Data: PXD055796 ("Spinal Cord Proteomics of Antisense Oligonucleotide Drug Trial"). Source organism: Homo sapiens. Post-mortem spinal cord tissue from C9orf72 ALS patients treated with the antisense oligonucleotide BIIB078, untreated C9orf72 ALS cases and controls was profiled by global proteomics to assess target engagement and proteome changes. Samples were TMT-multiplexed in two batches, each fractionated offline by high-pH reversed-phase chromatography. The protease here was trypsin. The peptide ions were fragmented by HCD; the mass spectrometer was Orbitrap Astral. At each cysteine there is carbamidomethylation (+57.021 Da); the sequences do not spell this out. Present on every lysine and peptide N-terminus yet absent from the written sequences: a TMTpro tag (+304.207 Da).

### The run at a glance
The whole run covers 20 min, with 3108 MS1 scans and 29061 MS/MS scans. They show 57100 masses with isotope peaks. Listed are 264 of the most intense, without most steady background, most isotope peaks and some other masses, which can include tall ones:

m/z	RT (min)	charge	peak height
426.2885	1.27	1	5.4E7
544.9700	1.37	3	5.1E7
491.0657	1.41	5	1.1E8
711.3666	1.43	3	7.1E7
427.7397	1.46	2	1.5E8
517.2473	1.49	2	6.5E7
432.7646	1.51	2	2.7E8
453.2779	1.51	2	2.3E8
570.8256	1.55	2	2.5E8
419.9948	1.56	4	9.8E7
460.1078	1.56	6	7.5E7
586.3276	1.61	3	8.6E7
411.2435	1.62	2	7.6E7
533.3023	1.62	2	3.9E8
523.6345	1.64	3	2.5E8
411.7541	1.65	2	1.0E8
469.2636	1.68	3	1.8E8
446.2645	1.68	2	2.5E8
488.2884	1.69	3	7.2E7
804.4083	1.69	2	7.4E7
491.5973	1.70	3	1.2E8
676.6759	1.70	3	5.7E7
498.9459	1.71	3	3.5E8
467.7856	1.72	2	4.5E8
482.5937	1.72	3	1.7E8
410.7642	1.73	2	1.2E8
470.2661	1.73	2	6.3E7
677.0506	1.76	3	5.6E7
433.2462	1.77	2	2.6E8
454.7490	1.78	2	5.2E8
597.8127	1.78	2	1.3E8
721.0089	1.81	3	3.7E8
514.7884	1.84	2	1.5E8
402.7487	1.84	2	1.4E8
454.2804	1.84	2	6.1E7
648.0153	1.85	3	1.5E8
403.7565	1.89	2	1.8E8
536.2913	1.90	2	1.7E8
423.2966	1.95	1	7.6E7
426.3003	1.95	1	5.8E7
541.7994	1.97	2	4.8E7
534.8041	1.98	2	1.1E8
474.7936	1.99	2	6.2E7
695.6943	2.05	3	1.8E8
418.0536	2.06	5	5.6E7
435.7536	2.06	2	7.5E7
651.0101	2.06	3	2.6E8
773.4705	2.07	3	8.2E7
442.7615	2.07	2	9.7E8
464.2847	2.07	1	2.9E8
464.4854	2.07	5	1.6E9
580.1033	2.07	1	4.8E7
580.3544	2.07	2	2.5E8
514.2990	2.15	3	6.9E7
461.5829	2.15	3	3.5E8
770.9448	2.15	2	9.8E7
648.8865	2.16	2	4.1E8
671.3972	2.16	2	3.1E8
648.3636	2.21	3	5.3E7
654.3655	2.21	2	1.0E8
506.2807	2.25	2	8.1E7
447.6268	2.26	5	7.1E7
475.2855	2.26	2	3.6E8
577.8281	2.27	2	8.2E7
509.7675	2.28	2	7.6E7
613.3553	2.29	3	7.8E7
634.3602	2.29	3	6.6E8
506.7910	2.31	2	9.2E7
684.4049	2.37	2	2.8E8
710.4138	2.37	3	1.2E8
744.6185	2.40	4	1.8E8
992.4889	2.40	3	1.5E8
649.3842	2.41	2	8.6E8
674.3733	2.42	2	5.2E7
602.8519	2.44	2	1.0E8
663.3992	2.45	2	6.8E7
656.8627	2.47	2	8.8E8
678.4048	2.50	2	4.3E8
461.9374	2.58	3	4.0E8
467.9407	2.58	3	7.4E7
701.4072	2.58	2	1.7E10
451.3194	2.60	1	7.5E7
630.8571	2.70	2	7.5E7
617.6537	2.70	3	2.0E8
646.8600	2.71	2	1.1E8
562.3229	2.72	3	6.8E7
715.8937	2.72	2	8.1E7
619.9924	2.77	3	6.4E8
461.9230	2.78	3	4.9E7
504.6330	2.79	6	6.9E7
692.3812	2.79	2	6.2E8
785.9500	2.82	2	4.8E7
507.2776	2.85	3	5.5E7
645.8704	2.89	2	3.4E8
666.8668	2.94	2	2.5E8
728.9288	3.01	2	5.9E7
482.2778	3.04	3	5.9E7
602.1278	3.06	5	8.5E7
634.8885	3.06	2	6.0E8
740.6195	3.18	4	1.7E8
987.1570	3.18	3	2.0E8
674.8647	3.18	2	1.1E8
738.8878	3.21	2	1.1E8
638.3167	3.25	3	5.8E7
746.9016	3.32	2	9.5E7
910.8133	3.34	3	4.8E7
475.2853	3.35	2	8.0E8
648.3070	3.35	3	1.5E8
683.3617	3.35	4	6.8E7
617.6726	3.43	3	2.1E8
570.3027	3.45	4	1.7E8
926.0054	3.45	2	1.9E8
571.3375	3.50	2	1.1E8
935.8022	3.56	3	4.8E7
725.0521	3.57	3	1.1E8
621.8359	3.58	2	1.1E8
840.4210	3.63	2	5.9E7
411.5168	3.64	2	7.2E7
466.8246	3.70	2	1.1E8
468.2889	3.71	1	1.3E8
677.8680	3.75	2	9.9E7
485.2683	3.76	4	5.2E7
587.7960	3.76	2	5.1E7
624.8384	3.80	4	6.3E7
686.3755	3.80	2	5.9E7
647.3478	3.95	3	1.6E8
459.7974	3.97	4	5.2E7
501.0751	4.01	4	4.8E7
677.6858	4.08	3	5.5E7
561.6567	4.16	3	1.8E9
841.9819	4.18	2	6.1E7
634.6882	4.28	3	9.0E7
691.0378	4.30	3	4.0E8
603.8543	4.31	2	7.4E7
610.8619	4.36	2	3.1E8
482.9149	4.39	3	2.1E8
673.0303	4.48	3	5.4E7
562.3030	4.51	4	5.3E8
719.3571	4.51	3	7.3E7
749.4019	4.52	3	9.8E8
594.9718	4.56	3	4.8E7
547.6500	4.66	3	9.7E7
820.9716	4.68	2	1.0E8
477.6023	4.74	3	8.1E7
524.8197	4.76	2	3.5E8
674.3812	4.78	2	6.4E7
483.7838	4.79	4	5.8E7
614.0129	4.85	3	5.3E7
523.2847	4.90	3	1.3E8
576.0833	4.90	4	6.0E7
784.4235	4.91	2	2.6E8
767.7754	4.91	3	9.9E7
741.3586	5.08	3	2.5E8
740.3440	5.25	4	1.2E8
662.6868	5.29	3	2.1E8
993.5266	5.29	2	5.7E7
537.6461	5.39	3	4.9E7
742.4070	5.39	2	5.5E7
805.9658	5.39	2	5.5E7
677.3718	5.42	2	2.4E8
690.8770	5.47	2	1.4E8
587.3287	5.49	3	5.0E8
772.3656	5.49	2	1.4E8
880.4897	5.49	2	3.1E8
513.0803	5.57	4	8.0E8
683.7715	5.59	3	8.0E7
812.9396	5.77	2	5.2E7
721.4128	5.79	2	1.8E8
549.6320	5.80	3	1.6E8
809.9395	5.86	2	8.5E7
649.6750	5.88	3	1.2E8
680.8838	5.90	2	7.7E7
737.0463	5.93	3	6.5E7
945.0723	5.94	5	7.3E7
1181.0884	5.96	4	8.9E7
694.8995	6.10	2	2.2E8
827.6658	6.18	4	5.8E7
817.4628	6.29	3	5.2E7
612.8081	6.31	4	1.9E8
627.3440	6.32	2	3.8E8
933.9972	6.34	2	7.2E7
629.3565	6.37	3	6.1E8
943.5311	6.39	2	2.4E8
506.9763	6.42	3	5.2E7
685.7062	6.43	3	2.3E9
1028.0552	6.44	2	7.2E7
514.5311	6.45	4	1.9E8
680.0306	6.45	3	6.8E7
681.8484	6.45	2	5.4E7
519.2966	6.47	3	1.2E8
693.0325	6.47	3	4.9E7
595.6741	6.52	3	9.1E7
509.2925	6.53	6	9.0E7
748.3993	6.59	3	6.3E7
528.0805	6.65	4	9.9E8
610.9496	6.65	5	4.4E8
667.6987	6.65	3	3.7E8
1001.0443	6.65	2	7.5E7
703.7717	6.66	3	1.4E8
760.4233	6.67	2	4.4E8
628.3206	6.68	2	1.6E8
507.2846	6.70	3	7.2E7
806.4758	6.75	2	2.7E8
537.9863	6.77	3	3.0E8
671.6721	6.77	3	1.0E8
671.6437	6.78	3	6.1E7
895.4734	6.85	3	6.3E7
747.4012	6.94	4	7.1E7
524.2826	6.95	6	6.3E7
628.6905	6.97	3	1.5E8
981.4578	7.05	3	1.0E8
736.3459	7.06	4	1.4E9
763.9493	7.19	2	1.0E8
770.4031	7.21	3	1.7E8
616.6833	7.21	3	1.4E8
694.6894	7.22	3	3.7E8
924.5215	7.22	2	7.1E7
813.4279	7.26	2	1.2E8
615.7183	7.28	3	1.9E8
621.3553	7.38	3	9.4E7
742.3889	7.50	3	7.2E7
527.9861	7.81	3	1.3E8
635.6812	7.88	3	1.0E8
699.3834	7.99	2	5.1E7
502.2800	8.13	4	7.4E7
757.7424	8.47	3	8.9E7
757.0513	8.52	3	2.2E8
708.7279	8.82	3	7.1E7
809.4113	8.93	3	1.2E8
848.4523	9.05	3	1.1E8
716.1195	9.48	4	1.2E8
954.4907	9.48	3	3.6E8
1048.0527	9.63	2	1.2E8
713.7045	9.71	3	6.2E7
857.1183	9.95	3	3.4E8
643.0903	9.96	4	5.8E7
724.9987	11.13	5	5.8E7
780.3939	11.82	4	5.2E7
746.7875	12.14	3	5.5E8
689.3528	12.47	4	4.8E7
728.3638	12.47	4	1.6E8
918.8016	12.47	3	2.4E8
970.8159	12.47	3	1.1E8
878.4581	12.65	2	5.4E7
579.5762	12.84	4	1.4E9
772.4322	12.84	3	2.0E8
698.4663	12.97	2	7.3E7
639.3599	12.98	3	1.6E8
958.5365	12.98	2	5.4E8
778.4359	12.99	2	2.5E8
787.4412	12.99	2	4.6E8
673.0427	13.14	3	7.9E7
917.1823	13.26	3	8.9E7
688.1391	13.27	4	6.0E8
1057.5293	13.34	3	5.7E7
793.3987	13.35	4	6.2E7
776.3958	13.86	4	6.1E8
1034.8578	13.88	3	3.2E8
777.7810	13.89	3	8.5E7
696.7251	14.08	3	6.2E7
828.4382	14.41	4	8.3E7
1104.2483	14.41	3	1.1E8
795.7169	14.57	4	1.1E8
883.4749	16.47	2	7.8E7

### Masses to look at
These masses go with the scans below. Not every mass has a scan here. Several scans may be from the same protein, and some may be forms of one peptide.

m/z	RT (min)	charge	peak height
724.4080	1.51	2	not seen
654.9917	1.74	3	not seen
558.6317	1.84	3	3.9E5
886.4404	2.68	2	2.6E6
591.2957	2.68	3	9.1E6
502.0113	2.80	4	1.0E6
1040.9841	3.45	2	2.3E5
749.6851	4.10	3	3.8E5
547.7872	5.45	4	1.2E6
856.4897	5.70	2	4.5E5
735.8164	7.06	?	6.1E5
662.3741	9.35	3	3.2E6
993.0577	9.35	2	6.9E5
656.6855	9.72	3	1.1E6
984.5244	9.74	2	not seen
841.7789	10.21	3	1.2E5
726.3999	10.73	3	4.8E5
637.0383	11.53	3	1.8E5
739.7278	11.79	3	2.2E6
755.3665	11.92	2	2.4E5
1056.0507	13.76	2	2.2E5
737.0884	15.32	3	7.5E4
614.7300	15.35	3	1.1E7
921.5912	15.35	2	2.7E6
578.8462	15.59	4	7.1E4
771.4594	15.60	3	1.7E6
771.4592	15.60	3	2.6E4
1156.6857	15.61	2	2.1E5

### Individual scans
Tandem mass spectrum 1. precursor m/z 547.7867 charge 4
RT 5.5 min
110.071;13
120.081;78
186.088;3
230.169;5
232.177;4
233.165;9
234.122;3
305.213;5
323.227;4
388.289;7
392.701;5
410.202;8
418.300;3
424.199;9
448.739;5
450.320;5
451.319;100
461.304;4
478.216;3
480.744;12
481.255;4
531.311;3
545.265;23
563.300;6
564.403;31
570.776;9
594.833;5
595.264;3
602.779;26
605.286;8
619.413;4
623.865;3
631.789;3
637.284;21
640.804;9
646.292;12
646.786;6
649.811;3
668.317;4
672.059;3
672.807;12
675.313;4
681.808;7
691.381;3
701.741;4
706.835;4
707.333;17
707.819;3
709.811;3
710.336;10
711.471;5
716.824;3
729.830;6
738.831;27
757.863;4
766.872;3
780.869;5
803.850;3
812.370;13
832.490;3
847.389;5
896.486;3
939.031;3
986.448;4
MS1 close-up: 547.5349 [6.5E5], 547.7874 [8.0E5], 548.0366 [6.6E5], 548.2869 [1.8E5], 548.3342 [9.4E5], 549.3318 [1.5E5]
Annotated peaks: 451.319 (y1 +K); 564.403 (y2 +I); 711.471 (y3 +F); 563.300 (b2 +EE); 710.336 (b3 +M[Oxidation]); 847.389 (b4 +H); 424.199 (b4++); 480.744 (b5++ +L); 545.265 (b6++ +E); 602.779 (b7++ +D); 646.292 (b8++ +S); 681.808 (b9++ +A); 738.831 (b10++ +N); 812.370 (b11++ +F); 637.284 (b8-H2O++); 672.807 (b9-H2O++); 729.830 (b10-H2O++); 803.850 (b11-NH3++); 186.088 (int(AN)); 110.071 (immonium H); 120.081 (immonium F); 305.213 (cleaved tag)
Top candidate: EEM[Oxidation]HLEDSANFIK picked at isotope +1
Estimated confidence: 99%
Other possibilities: n/a
Source protein: Sarcoplasmic/endoplasmic reticulum calcium ATPase 2 (ATP2A2, P16615)

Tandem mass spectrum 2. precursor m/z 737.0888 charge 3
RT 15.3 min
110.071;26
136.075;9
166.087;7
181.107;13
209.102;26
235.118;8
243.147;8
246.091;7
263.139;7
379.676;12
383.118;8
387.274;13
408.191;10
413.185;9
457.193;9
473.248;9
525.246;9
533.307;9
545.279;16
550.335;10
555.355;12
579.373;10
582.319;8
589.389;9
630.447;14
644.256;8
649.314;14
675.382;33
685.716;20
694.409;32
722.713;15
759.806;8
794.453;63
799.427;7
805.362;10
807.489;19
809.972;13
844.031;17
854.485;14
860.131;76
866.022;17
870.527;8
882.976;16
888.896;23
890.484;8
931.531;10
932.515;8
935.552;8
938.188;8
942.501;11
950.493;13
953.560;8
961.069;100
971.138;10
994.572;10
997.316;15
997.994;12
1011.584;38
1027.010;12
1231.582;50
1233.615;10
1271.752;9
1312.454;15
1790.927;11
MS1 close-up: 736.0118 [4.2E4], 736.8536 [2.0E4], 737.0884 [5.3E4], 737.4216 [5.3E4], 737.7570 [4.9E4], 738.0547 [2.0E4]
Annotated peaks: 387.274 (y3 +VLR); 550.335 (y4 +Y); 794.453 (y6 +PF); 931.531 (y7 +H); 694.409 (b3 +IFE); 807.489 (b4 +I); 1011.584 (b6 +FG); 533.307 (y4-NH3); 408.191 (int(PFY)); 110.071 (immonium H); 136.075 (immonium Y)
Top candidate: IFEIFGPVAHPFYVLR
Estimated confidence: 90%
Other possibilities: n/a
Source protein: H/ACA ribonucleoprotein complex non-core subunit NAF1 (NAF1, Q96HR8)

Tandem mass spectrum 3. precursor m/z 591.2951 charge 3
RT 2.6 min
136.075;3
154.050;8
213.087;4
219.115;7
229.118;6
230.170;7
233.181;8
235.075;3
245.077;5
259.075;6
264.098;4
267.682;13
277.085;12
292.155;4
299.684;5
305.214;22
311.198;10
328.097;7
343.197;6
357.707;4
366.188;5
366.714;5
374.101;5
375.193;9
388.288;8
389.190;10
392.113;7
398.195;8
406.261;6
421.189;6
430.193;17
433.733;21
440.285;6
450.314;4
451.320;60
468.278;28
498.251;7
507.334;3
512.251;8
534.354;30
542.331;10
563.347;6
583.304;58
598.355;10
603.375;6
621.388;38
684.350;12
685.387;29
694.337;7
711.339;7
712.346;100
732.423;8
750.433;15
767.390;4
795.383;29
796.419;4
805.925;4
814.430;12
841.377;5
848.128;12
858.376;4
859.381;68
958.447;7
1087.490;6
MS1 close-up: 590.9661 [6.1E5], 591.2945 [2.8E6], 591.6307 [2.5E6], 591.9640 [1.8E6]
Annotated peaks: 451.320 (y1 +K); 598.355 (y2 +M[Oxidation]); 299.684 (y2++); 685.387 (y3 +S); 343.197 (y3++); 814.430 (y4 +E); 468.278 (b1 +Y); 583.304 (b2 +D); 712.346 (b3 +E); 859.381 (b4 +M[Oxidation]); 958.447 (b5 +V); 1087.490 (b6 +E); 534.354 (y2-CH4SO); 267.682 (y2-CH4SO++); 621.388 (y3-CH4SO); 311.198 (y3-CH4SO++); 750.433 (y4-CH4SO); 796.419 (y4-H2O); 694.337 (b3-H2O); 795.383 (b4-CH4SO); 841.377 (b4-H2O); 440.285 (a1); 684.350 (a3); 229.118 (int(VE)); 235.075 (int(SM[Oxidation])); 245.077 (int(DE)); 259.075 (int(EM[Oxidation]-H2O)); 277.085 (int(EM[Oxidation])); 374.101 (int(DEM[Oxidation]-H2O)); 392.113 (int(DEM[Oxidation])); 136.075 (immonium Y); 305.214 (cleaved tag)
Top candidate: YDEM[Oxidation]VESM[Oxidation]K
Estimated confidence: 99%
Other possibilities: n/a
Source protein: 14-3-3 protein epsilon (YWHAE, P62258)

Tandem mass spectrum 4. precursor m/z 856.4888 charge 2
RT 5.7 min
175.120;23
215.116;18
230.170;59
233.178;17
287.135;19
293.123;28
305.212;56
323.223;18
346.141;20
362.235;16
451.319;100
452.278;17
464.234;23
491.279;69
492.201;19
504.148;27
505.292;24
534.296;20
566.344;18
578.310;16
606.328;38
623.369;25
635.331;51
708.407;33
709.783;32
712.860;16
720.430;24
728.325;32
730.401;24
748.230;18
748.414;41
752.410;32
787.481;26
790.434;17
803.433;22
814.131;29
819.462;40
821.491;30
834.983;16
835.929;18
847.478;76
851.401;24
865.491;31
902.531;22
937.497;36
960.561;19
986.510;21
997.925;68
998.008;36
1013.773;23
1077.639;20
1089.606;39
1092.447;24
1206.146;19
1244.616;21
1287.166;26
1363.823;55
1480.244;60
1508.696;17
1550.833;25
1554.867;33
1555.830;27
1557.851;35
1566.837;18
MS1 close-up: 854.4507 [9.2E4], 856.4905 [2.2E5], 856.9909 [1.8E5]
Annotated peaks: 451.319 (y1 +K); 566.344 (y2 +D); 623.369 (y3 +G); 752.410 (y4 +E); 865.491 (y5 +L); 1077.639 (y7 +LV); 362.235 (b1 +G); 491.279 (b2 +E); 578.310 (b3 +S); 635.331 (b4 +G); 748.414 (b5 +L); 847.478 (b6 +V); 960.561 (b7 +L); 1089.606 (b8 +E); 730.401 (b5-H2O); 305.212 (cleaved tag)
Top candidate: GESGLVLEGDK
Estimated confidence: 99%
Other possibilities: n/a
Source protein: Ribosomal protein S6 kinase delta-1 (RPS6KC1, Q96S38)

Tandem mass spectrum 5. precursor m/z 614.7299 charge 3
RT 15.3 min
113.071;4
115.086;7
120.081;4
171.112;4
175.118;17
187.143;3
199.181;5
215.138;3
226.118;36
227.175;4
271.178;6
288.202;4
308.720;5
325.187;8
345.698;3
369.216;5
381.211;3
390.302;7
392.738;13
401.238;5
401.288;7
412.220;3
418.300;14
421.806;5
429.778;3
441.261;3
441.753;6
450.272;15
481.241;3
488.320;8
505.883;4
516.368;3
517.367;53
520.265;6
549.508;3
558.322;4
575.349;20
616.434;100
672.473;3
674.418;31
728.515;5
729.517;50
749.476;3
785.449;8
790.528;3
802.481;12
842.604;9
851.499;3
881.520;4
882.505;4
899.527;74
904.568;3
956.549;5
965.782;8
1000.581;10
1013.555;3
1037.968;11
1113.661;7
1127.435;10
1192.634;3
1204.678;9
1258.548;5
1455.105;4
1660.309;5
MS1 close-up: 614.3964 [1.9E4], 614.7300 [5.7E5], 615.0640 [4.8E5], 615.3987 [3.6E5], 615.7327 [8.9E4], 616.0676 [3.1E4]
Annotated peaks: 175.118 (y1 +R); 288.202 (y2 +L); 401.288 (y3 +L); 488.320 (y4 +S); 575.349 (y5 +S); 674.418 (y6 +V); 802.481 (y7 +Q); 899.527 (y8 +P); 450.272 (y8++); 1000.581 (y9 +T); 1113.661 (y10 +I); 418.300 (b1 +L); 517.367 (b2 +V); 616.434 (b3 +V); 729.517 (b4 +L); 842.604 (b5 +I); 271.178 (y2-NH3); 558.322 (y5-NH3); 785.449 (y7-NH3); 392.738 (y7-H2O++); 881.520 (y8-H2O); 882.505 (y8-NH3); 441.261 (y8-H2O++); 441.753 (y8-NH3++); 390.302 (a1); 187.143 (int(IT-CO)); 199.181 (int(LI-CO)); 215.138 (int(IT)); 226.118 (int(PQ)); 227.175 (int(LI)); 325.187 (int(PQV)); 401.238 (int(SSLL)); 412.220 (int(PQVS))
Top candidate: LVVLITPQVSSLLR
Estimated confidence: 99%
Other possibilities: n/a
Source protein: Glycogenin-2 (GYG2, O15488)

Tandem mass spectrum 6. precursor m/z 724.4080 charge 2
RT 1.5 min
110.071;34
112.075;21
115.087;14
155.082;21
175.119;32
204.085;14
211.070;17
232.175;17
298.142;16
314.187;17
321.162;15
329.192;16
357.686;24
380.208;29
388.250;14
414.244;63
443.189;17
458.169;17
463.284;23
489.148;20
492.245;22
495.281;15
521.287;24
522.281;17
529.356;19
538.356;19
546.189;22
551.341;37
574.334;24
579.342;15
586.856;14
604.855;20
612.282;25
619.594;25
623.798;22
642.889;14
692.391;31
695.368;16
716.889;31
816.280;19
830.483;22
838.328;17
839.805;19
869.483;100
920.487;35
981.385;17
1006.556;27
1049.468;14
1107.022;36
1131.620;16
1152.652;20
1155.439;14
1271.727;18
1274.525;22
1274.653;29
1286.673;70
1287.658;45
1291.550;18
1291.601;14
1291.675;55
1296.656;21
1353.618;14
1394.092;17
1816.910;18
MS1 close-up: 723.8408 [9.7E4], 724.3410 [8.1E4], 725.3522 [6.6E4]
Annotated peaks: 175.119 (y1 +R); 529.356 (y4 +QLL); 869.483 (y8); 1006.556 (y9 +H); 579.342 (b2 +HH); 551.341 (a2); 110.071 (immonium H)
Top candidate: HHPGGEQLLR
Estimated confidence: 90%
Other possibilities: n/a
Source protein: Fatty acid 2-hydroxylase (FA2H, Q7L5A8)

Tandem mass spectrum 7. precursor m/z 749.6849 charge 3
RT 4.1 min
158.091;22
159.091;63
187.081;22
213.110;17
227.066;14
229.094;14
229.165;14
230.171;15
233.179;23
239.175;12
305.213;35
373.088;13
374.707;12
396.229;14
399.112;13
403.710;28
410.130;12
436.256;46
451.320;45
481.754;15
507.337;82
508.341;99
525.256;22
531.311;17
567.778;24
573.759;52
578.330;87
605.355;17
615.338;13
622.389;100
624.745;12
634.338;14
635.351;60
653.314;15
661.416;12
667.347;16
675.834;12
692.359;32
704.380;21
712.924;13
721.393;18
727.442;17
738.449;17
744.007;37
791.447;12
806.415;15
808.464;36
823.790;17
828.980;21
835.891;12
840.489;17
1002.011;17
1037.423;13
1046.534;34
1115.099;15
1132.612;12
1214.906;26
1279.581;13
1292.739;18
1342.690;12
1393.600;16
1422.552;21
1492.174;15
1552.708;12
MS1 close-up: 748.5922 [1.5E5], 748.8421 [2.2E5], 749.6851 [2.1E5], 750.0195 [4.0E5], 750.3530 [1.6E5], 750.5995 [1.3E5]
Annotated peaks: 451.320 (y1 +K); 508.341 (y2 +G); 622.389 (y3 +N); 808.464 (y4 +W); 436.256 (b1 +M); 578.330 (b3 +AA); 635.351 (b4 +G); 806.415 (b6 +NG); 605.355 (y3-NH3); 1422.552 (b11-NH3); 744.007 (precursor-NH3+++); 229.094 (int(GNG)); 159.091 (immonium W); 305.213 (cleaved tag)
Top candidate: MAAGNGNEDDCWNGK
Estimated confidence: 99%
Other possibilities: n/a
Source protein: Glypican-4 (GPC4, O75487)

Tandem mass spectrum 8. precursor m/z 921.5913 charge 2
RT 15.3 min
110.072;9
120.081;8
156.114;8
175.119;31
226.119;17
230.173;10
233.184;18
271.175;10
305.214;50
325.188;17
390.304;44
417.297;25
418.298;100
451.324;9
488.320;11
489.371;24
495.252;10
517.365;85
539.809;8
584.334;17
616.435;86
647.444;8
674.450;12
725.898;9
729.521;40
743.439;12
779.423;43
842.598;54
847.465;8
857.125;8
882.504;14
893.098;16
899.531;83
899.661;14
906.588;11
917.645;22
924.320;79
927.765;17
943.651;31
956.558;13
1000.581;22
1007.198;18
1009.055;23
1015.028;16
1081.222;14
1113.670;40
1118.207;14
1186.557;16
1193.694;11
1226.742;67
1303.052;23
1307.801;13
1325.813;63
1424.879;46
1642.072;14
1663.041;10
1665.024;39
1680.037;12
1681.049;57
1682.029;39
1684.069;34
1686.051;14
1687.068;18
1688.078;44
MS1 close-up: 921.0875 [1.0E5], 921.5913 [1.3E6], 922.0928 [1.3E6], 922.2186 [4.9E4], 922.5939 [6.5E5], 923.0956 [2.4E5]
Same neutral mass as scan 5, at another charge and at about the same time. The peaks in common include that scan's b3, b4, b5, y1, y4, y8, y9 and y10.
Annotated peaks: 175.119 (y1 +R); 488.320 (y4 +SLL); 899.531 (y8); 1000.581 (y9 +T); 1113.670 (y10 +I); 1226.742 (y11 +L); 1325.813 (y12 +V); 1424.879 (y13 +V); 418.298 (b1 +L); 517.365 (b2 +V); 616.435 (b3 +V); 729.521 (b4 +L); 842.598 (b5 +I); 943.651 (b6 +T); 271.175 (y2-NH3); 882.504 (y8-NH3); 1307.801 (y12-H2O); 390.304 (a1); 489.371 (a2); 226.119 (int(PQ)); 325.188 (int(PQV)); 305.214 (cleaved tag)
Top candidate: LVVLITPQVSSLLR
Estimated confidence: 99%
Other possibilities: n/a
Source protein: Glycogenin-2 (GYG2, O15488)

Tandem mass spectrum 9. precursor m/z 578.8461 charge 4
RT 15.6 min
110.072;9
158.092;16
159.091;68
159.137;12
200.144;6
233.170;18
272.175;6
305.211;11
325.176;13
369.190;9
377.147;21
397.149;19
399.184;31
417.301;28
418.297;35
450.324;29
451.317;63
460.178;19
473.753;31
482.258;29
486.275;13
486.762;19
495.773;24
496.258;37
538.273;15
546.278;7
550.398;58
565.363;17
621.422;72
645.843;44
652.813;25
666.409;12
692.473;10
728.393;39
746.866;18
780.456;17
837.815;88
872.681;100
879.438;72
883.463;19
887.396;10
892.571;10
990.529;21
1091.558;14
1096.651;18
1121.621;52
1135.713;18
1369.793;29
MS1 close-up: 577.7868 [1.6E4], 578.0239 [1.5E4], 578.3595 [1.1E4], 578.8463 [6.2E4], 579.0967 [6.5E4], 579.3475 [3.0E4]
Annotated peaks: 451.317 (y1 +K); 621.422 (y3 +AV); 892.571 (y6 +SLA); 418.297 (b1 +I); 565.363 (b2 +F); 780.456 (b4 +NT); 1121.621 (b7 +NNL); 990.529 (b6-H2O); 159.091 (immonium W); 305.211 (cleaved tag)
Top candidate: IFNTNNLWISLAAVK
Estimated confidence: 98%
Other possibilities: n/a
Source protein: UTP--glucose-1-phosphate uridylyltransferase (UGP2, Q16851)

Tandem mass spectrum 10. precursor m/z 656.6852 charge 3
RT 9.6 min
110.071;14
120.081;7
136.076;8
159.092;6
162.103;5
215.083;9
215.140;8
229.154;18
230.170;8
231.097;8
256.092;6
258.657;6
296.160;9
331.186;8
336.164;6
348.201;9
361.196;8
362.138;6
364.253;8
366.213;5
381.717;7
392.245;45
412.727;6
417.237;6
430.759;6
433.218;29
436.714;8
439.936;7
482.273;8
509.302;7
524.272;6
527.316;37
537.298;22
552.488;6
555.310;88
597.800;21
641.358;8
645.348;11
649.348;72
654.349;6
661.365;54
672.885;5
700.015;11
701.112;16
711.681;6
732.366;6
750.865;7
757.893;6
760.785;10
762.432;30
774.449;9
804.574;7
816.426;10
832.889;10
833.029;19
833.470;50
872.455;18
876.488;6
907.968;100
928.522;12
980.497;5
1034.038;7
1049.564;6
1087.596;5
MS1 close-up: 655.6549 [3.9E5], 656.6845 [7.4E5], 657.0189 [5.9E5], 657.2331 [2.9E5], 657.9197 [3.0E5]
Annotated peaks: 229.154 (y2 +PI); 366.213 (y3 +H); 661.365 (y6 +PPT); 331.186 (y6++); 774.449 (y7 +L); 649.348 (b4); 762.432 (b5 +I); 833.470 (b6 +A); 348.201 (y3-H2O); 296.160 (int(PPT)); 336.164 (int(PTH)); 362.138 (int(MTE)); 433.218 (int(PPTH)); 110.071 (immonium H)
Top candidate: AASDIAMTELPPTHPI
Estimated confidence: 90%
Other possibilities: n/a
Source protein: 14-3-3 protein epsilon (YWHAE, P62258)

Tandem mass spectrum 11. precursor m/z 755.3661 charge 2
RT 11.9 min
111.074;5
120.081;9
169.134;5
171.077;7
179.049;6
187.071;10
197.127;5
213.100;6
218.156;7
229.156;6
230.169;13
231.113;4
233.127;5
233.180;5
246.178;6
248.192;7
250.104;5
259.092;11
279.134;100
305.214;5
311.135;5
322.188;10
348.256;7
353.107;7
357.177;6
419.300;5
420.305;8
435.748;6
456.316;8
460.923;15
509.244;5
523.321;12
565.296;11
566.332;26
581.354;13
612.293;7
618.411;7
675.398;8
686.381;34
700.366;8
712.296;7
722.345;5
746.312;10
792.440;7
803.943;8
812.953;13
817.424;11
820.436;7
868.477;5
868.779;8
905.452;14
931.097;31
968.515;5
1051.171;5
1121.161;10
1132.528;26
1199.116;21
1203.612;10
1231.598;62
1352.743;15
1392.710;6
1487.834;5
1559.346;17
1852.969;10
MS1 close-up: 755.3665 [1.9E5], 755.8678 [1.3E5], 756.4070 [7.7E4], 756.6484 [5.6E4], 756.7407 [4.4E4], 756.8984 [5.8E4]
Annotated peaks: 279.134 (y2 +PY); 523.321 (b2 +AF); 686.381 (b3 +Y); 817.424 (b4 +M); 1132.528 (b7 +EEG); 1231.598 (b8 +V); 348.256 (a1); 120.081 (immonium F); 305.214 (cleaved tag)
Top candidate: AFYMEEGVPY
Estimated confidence: 98%
Other possibilities: n/a
Source protein: PDZ and LIM domain protein 7 (PDLIM7, Q9NR12)

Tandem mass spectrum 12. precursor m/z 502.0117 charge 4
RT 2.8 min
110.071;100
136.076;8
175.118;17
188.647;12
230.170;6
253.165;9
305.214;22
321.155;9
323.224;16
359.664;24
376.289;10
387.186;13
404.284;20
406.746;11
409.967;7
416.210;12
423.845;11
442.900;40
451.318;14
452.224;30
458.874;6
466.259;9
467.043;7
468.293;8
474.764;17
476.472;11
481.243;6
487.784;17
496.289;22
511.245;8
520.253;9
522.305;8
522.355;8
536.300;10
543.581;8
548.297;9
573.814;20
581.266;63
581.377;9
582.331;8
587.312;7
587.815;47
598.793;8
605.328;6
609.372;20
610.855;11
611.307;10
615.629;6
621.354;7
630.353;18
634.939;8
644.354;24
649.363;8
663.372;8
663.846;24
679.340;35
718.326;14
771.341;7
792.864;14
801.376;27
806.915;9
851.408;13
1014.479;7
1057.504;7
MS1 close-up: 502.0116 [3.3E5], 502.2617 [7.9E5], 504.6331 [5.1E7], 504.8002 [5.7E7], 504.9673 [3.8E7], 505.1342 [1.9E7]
Annotated peaks: 175.118 (y1 +R); 452.224 (y3 +NY); 581.266 (y4 +E); 718.326 (y5 +H); 359.664 (y5++); 416.210 (y6++ +I); 1057.504 (y8 +PE); 663.846 (y10++ +IR); 442.900 (y10+++); 481.243 (y11+++ +D); 801.376 (y12++ +C); 404.284 (b1 +V); 679.340 (b3 +CD); 474.764 (b5++ +IR); 587.815 (b7++ +PE); 644.354 (b8++ +I); 321.155 (y2-NH3); 520.253 (y8-H2O++); 598.793 (y9-NH3++); 792.864 (y12-NH3++); 376.289 (a1); 496.289 (int(IRPE)); 110.071 (immonium H); 136.076 (immonium Y); 305.214 (cleaved tag)
Top candidate: VCDIRPEIHENYR
Estimated confidence: 99%
Other possibilities: n/a
Source protein: V-type proton ATPase subunit G 1 (ATP6V1G1, O75348)

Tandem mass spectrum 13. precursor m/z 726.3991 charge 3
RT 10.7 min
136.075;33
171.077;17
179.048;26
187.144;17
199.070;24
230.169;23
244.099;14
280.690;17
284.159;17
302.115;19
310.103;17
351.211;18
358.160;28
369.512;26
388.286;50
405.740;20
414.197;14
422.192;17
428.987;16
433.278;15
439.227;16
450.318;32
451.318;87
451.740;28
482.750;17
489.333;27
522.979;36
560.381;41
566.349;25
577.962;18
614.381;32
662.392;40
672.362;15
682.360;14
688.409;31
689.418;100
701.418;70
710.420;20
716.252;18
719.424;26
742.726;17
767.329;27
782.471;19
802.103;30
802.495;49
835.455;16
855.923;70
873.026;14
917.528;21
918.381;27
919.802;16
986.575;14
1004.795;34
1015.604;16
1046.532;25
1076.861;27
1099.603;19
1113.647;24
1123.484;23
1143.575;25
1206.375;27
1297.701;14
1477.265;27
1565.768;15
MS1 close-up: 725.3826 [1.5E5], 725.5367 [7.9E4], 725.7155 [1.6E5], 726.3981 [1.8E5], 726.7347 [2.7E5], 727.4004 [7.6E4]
Annotated peaks: 451.318 (y1 +K); 614.381 (y2 +Y); 701.418 (y3 +S); 351.211 (y3++); 1046.532 (y6 +SEE); 489.333 (b2 +AI); 560.381 (b3 +A); 689.418 (b4 +E); 802.495 (b5 +L); 917.528 (b6 +D); 1113.647 (b8-H2O); 358.160 (int(ELD)); 136.075 (immonium Y)
Top candidate: AIAELDTLSEESYK
Estimated confidence: 99%
Other possibilities: n/a
Source protein: 14-3-3 protein epsilon (YWHAE, P62258) (or a close relative)

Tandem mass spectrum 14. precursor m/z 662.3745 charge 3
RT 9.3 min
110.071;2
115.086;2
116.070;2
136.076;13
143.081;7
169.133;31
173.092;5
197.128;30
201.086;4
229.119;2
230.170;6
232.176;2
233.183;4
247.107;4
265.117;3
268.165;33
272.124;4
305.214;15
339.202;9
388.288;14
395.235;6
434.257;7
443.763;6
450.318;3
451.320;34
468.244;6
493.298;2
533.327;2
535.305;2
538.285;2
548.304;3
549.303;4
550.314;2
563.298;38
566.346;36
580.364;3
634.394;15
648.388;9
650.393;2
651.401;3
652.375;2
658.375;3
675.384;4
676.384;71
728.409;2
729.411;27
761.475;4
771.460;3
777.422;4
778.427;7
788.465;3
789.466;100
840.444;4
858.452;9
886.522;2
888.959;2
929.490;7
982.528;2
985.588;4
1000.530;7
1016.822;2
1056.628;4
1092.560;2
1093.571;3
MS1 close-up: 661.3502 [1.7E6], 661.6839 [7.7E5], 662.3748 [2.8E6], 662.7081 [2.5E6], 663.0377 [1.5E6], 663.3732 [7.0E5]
Annotated peaks: 451.320 (y1 +K); 566.346 (y2 +D); 729.411 (y3 +Y); 858.452 (y4 +E); 929.490 (y5 +A); 1000.530 (y6 +A); 434.257 (b1 +E); 563.298 (b2 +E); 676.384 (b3 +I); 789.466 (b4 +I); 886.522 (b5 +P); 985.588 (b6 +V); 1056.628 (b7 +A); 840.444 (y4-H2O); 658.375 (b3-H2O); 771.460 (b4-H2O); 535.305 (a2); 648.388 (a3); 761.475 (a4); 115.086 (int(AA-CO)); 143.081 (int(AA)); 169.133 (int(PV-CO)); 173.092 (int(AE-CO)); 197.128 (int(PV)); 201.086 (int(AE)); 268.165 (int(PVA)); 272.124 (int(AAE)); 339.202 (int(PVAA)); 468.244 (int(PVAAE)); 136.076 (immonium Y); 305.214 (cleaved tag)
Top candidate: EEIIPVAAEYDK
Estimated confidence: 99%
Other possibilities: n/a
Source protein: Medium-chain specific acyl-CoA dehydrogenase, mitochondrial (ACADM, P11310)

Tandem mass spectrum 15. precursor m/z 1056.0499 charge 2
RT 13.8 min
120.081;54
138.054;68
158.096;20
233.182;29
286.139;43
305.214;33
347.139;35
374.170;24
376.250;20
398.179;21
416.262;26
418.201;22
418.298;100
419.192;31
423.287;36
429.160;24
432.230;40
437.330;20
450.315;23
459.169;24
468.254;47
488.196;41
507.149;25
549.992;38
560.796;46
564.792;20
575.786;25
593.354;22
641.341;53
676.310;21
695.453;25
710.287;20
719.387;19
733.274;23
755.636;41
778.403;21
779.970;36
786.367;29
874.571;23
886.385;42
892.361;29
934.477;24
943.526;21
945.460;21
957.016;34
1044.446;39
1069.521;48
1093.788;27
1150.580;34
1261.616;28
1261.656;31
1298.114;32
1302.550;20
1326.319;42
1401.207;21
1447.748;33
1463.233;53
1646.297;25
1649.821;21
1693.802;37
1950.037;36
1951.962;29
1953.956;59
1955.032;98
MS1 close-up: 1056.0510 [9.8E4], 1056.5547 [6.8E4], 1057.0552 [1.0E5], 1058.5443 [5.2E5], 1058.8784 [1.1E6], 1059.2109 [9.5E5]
Annotated peaks: 943.526 (y9); 1693.802 (y16); 418.298 (b1 +L); 719.387 (b4 +ADD); 1261.656 (y12-NH3); 1150.580 (b8-H2O); 120.081 (immonium F); 305.214 (cleaved tag)
Top candidate: LADDNFSTIVAAVEEGR
Estimated confidence: 60%
Other possibilities: n/a
Source protein: Sarcoplasmic/endoplasmic reticulum calcium ATPase 2 (ATP2A2, P16615) (or a close relative), if the peptide is right

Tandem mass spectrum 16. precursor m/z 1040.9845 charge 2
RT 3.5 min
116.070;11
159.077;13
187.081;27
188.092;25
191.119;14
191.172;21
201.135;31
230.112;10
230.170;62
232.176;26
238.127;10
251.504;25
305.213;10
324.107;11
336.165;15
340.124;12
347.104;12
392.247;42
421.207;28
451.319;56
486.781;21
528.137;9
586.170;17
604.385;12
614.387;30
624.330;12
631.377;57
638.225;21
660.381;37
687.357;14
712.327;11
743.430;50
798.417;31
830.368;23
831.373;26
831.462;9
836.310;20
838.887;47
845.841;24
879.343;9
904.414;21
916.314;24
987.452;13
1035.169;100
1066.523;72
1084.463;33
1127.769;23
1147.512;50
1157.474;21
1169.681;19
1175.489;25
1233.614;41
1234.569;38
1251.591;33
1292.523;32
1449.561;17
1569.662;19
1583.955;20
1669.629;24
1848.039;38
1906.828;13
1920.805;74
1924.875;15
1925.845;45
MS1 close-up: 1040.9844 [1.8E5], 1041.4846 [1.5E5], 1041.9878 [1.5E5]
Annotated peaks: 451.319 (y1 +K); 614.387 (y2 +Y); 743.430 (y3 +E); 1066.523 (y5 +CY); 1251.591 (y7 +GQ); 392.247 (b1 +S); 830.368 (b4 +CYD); 1175.489 (b7 +GQC); 1234.569 (y7-NH3); 1157.474 (b7-H2O); 1449.561 (b9-H2O); 687.357 (a3); 305.213 (cleaved tag)
Top candidate: SCYDGQCYEYK
Estimated confidence: 99%
Other possibilities: n/a
Source protein: Thrombospondin type-1 domain-containing protein 7A (THSD7A, Q9UPZ6)

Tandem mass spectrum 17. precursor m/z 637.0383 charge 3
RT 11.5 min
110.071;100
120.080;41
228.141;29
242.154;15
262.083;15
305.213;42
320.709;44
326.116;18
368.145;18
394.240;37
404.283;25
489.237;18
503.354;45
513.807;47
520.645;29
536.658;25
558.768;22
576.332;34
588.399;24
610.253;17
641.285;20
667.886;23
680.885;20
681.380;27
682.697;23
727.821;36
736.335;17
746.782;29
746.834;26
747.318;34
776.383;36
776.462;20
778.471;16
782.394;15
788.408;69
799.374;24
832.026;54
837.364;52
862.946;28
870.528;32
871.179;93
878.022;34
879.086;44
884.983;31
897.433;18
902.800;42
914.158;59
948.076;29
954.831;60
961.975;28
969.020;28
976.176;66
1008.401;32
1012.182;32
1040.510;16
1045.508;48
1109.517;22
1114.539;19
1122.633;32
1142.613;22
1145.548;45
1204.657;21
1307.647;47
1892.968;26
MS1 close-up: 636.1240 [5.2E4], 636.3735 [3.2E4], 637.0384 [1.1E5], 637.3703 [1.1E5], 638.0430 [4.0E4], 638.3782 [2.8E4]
Annotated peaks: -
Top candidate: unknown

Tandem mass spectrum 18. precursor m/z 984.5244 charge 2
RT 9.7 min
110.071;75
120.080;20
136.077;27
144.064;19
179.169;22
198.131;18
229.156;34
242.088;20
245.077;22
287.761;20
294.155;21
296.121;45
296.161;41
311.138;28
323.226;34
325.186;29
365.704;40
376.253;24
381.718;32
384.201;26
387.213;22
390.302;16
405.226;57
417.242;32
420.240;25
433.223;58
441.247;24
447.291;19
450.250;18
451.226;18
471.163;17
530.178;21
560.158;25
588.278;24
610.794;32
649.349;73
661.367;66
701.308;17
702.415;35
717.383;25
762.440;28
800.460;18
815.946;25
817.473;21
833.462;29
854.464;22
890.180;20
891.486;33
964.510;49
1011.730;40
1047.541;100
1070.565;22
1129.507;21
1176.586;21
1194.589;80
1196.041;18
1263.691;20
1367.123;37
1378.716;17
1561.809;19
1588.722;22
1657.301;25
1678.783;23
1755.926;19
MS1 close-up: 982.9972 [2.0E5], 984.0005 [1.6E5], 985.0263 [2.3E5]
The same neutral mass as scan 10, in a different charge state and at about the same time. Shared peaks include scan 10's b4, b5, b6, y2 and y6.
Annotated peaks: 229.156 (y2 +PI); 661.367 (y6); 376.253 (b1 +A); 447.291 (b2 +A); 649.349 (b4 +SD); 762.440 (b5 +I); 833.462 (b6 +A); 964.510 (b7 +M); 1194.589 (b9 +TE); 1047.541 (b8-H2O); 1176.586 (b9-H2O); 296.161 (int(PPT)); 433.223 (int(PPTH)); 110.071 (immonium H)
Top candidate: AASDIAMTELPPTHPI
Estimated confidence: 99%
Other possibilities: n/a
Source protein: 14-3-3 protein epsilon (YWHAE, P62258)

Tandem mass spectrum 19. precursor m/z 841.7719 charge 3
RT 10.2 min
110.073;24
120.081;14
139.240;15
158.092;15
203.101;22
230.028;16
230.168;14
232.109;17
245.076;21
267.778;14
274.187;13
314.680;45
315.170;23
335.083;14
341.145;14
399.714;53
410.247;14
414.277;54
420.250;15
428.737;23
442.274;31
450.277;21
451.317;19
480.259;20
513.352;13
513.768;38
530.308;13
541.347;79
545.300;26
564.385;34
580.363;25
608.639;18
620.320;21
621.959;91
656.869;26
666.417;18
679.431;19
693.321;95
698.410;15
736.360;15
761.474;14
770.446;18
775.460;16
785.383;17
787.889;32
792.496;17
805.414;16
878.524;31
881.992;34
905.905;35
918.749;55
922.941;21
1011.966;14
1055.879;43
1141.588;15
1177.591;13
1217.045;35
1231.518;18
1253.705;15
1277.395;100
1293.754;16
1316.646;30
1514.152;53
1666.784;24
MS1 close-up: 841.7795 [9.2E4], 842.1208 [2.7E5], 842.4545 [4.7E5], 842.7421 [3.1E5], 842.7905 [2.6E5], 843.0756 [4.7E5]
Annotated peaks: 451.317 (y1 +K); 679.431 (y3 +LD); 878.524 (y5 +QA); 1253.705 (y8 +DFI); 442.274 (b1 +H); 541.347 (b2 +V); 399.714 (b4++ +PC); 513.768 (b6++ +VE); 693.321 (b9++ +DED); 922.941 (b13++); 805.414 (y11-NH3++); 414.277 (a1); 513.352 (a2); 110.073 (immonium H); 120.081 (immonium F)
Top candidate: HVPCVEDEDFIQALDK
Estimated confidence: 99%
Other possibilities: n/a
Source protein: Regulator of nonsense transcripts 2 (UPF2, Q9HAU5)

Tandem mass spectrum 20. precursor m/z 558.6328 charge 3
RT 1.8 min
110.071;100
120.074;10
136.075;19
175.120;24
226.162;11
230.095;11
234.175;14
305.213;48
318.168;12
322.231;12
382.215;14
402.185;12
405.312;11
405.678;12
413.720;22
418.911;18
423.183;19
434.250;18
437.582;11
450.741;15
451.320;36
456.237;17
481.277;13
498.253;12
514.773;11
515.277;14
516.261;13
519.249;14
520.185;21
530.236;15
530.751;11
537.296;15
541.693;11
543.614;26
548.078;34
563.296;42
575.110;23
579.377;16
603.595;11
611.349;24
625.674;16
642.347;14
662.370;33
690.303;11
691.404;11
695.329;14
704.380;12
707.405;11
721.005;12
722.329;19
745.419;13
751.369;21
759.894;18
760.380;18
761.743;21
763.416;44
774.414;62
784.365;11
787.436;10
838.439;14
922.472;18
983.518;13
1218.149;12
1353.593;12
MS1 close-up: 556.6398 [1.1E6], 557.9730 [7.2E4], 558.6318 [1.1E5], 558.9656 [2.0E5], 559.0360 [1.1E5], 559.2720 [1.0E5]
Annotated peaks: 451.320 (y1 +K); 226.162 (y1++); 611.349 (y2 +C); 774.414 (y3 +Y); 456.237 (y4++ +H); 434.250 (b1 +E); 563.296 (b2 +E); 662.370 (b3 +V); 763.416 (b4 +T); 450.741 (b5++ +H); 498.253 (y5-NH3++); 745.419 (b4-H2O); 110.071 (immonium H); 136.075 (immonium Y); 305.213 (cleaved tag)
Top candidate: EEVTHYCK
Estimated confidence: 99%
Other possibilities: n/a
Source protein: Tripartite motif-containing protein 46 (TRIM46, Q7Z4K8)

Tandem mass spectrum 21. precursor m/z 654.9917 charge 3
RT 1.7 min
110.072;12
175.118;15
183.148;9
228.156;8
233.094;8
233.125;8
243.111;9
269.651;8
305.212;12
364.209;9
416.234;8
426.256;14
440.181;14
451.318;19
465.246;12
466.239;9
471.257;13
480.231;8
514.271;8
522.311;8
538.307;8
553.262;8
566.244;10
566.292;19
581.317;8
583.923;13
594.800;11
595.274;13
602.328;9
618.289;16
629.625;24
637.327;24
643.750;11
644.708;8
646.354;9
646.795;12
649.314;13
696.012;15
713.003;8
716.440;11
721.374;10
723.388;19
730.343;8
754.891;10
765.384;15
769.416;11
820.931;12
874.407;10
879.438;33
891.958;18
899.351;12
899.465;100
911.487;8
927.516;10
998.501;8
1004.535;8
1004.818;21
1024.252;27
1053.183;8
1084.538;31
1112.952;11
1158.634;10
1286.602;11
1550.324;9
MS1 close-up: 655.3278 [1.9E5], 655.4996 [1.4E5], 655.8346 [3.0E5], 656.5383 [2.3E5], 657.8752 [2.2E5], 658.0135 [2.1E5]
Annotated peaks: 175.118 (y1 +R); 514.271 (y4 +THT); 730.343 (y6 +TD); 874.407 (y8 +GS); 1084.538 (y10 +PL); 465.246 (b1 +C); 566.292 (b2 +T); 637.327 (b3 +A); 765.384 (b4 +Q); 879.438 (b5 +N); 538.307 (a2); 649.314 (precursor-NH3+++); 110.072 (immonium H); 305.212 (cleaved tag)
Top candidate: CTAQNPLGSTDTHTR
Estimated confidence: 99%
Other possibilities: n/a
Source protein: Immunoglobulin superfamily member 21 (IGSF21, Q96ID5)

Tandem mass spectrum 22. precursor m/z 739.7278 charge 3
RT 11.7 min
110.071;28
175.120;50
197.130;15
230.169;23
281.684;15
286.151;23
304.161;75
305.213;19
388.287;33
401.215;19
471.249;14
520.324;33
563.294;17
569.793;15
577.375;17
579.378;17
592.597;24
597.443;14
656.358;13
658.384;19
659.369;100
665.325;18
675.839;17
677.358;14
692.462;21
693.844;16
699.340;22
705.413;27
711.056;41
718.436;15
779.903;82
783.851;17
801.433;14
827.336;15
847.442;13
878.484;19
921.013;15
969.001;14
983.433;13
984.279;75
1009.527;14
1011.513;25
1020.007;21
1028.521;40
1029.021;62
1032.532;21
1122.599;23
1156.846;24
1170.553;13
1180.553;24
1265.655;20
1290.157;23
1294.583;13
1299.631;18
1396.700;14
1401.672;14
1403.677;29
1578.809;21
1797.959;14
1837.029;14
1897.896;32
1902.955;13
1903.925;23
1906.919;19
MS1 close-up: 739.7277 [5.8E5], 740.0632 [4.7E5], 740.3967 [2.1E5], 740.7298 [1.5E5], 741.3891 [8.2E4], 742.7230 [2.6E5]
Annotated peaks: 175.120 (y1 +R); 304.161 (y2 +E); 659.369 (y5 +ILE); 1294.583 (y10); 779.903 (b7++); 286.151 (y2-H2O); 305.213 (cleaved tag)
Top candidate: KWDEFEDILEER
Estimated confidence: 90%
Other possibilities: n/a
Source protein: Dihydroxyacetone phosphate acyltransferase (GNPAT, O15228)

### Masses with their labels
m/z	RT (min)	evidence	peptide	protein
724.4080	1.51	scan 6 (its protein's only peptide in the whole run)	HHPGGEQLLR	FA2H (rests on one peptide)
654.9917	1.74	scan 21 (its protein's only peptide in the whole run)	CTAQNPLGSTDTHTR	IGSF21 (rests on one peptide)
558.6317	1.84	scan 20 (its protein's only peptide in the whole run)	EEVTHYCK	TRIM46 (rests on one peptide)
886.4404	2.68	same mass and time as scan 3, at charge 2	YDEM[Oxidation]VESM[Oxidation]K	YWHAE
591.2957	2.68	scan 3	YDEM[Oxidation]VESM[Oxidation]K	YWHAE
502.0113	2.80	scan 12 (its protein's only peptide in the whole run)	VCDIRPEIHENYR	ATP6V1G1 (rests on one peptide)
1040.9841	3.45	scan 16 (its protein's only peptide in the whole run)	SCYDGQCYEYK	THSD7A (rests on one peptide)
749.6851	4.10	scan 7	MAAGNGNEDDCWNGK	GPC4
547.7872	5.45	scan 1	EEM[Oxidation]HLEDSANFIK picked at isotope +1	ATP2A2
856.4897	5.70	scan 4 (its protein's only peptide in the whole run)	GESGLVLEGDK	RPS6KC1 (rests on one peptide)
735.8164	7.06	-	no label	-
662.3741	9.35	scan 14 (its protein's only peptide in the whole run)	EEIIPVAAEYDK	ACADM (rests on one peptide)
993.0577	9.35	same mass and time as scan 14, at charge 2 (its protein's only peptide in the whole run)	EEIIPVAAEYDK	ACADM (rests on one peptide)
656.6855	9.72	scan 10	AASDIAMTELPPTHPI	YWHAE
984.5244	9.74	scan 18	AASDIAMTELPPTHPI	YWHAE
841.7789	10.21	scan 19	HVPCVEDEDFIQALDK	UPF2
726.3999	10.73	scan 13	AIAELDTLSEESYK	YWHAE (or a close relative)
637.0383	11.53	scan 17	no label	-
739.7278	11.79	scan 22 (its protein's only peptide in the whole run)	KWDEFEDILEER	GNPAT (rests on one peptide)
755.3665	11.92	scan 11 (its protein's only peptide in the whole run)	AFYMEEGVPY	PDLIM7 (rests on one peptide)
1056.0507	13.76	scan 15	LADDNFSTIVAAVEEGR (uncertain)	ATP2A2 (or a close relative), if the peptide is right
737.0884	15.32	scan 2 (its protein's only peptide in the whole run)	IFEIFGPVAHPFYVLR	NAF1 (rests on one peptide)
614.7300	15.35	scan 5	LVVLITPQVSSLLR	GYG2
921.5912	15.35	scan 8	LVVLITPQVSSLLR	GYG2
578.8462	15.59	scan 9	IFNTNNLWISLAAVK	UGP2
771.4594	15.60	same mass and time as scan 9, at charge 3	IFNTNNLWISLAAVK	UGP2
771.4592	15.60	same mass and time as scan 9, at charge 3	IFNTNNLWISLAAVK	UGP2
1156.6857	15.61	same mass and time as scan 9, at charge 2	IFNTNNLWISLAAVK	UGP2

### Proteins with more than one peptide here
- Scans 3, 10, 13 and 18: 3 peptides of 14-3-3 protein epsilon (YWHAE, P62258). These scans cover residues 20-28, 154-169 and 202-215 of its 255 residues. 1 of the peptides could also come from a close relative.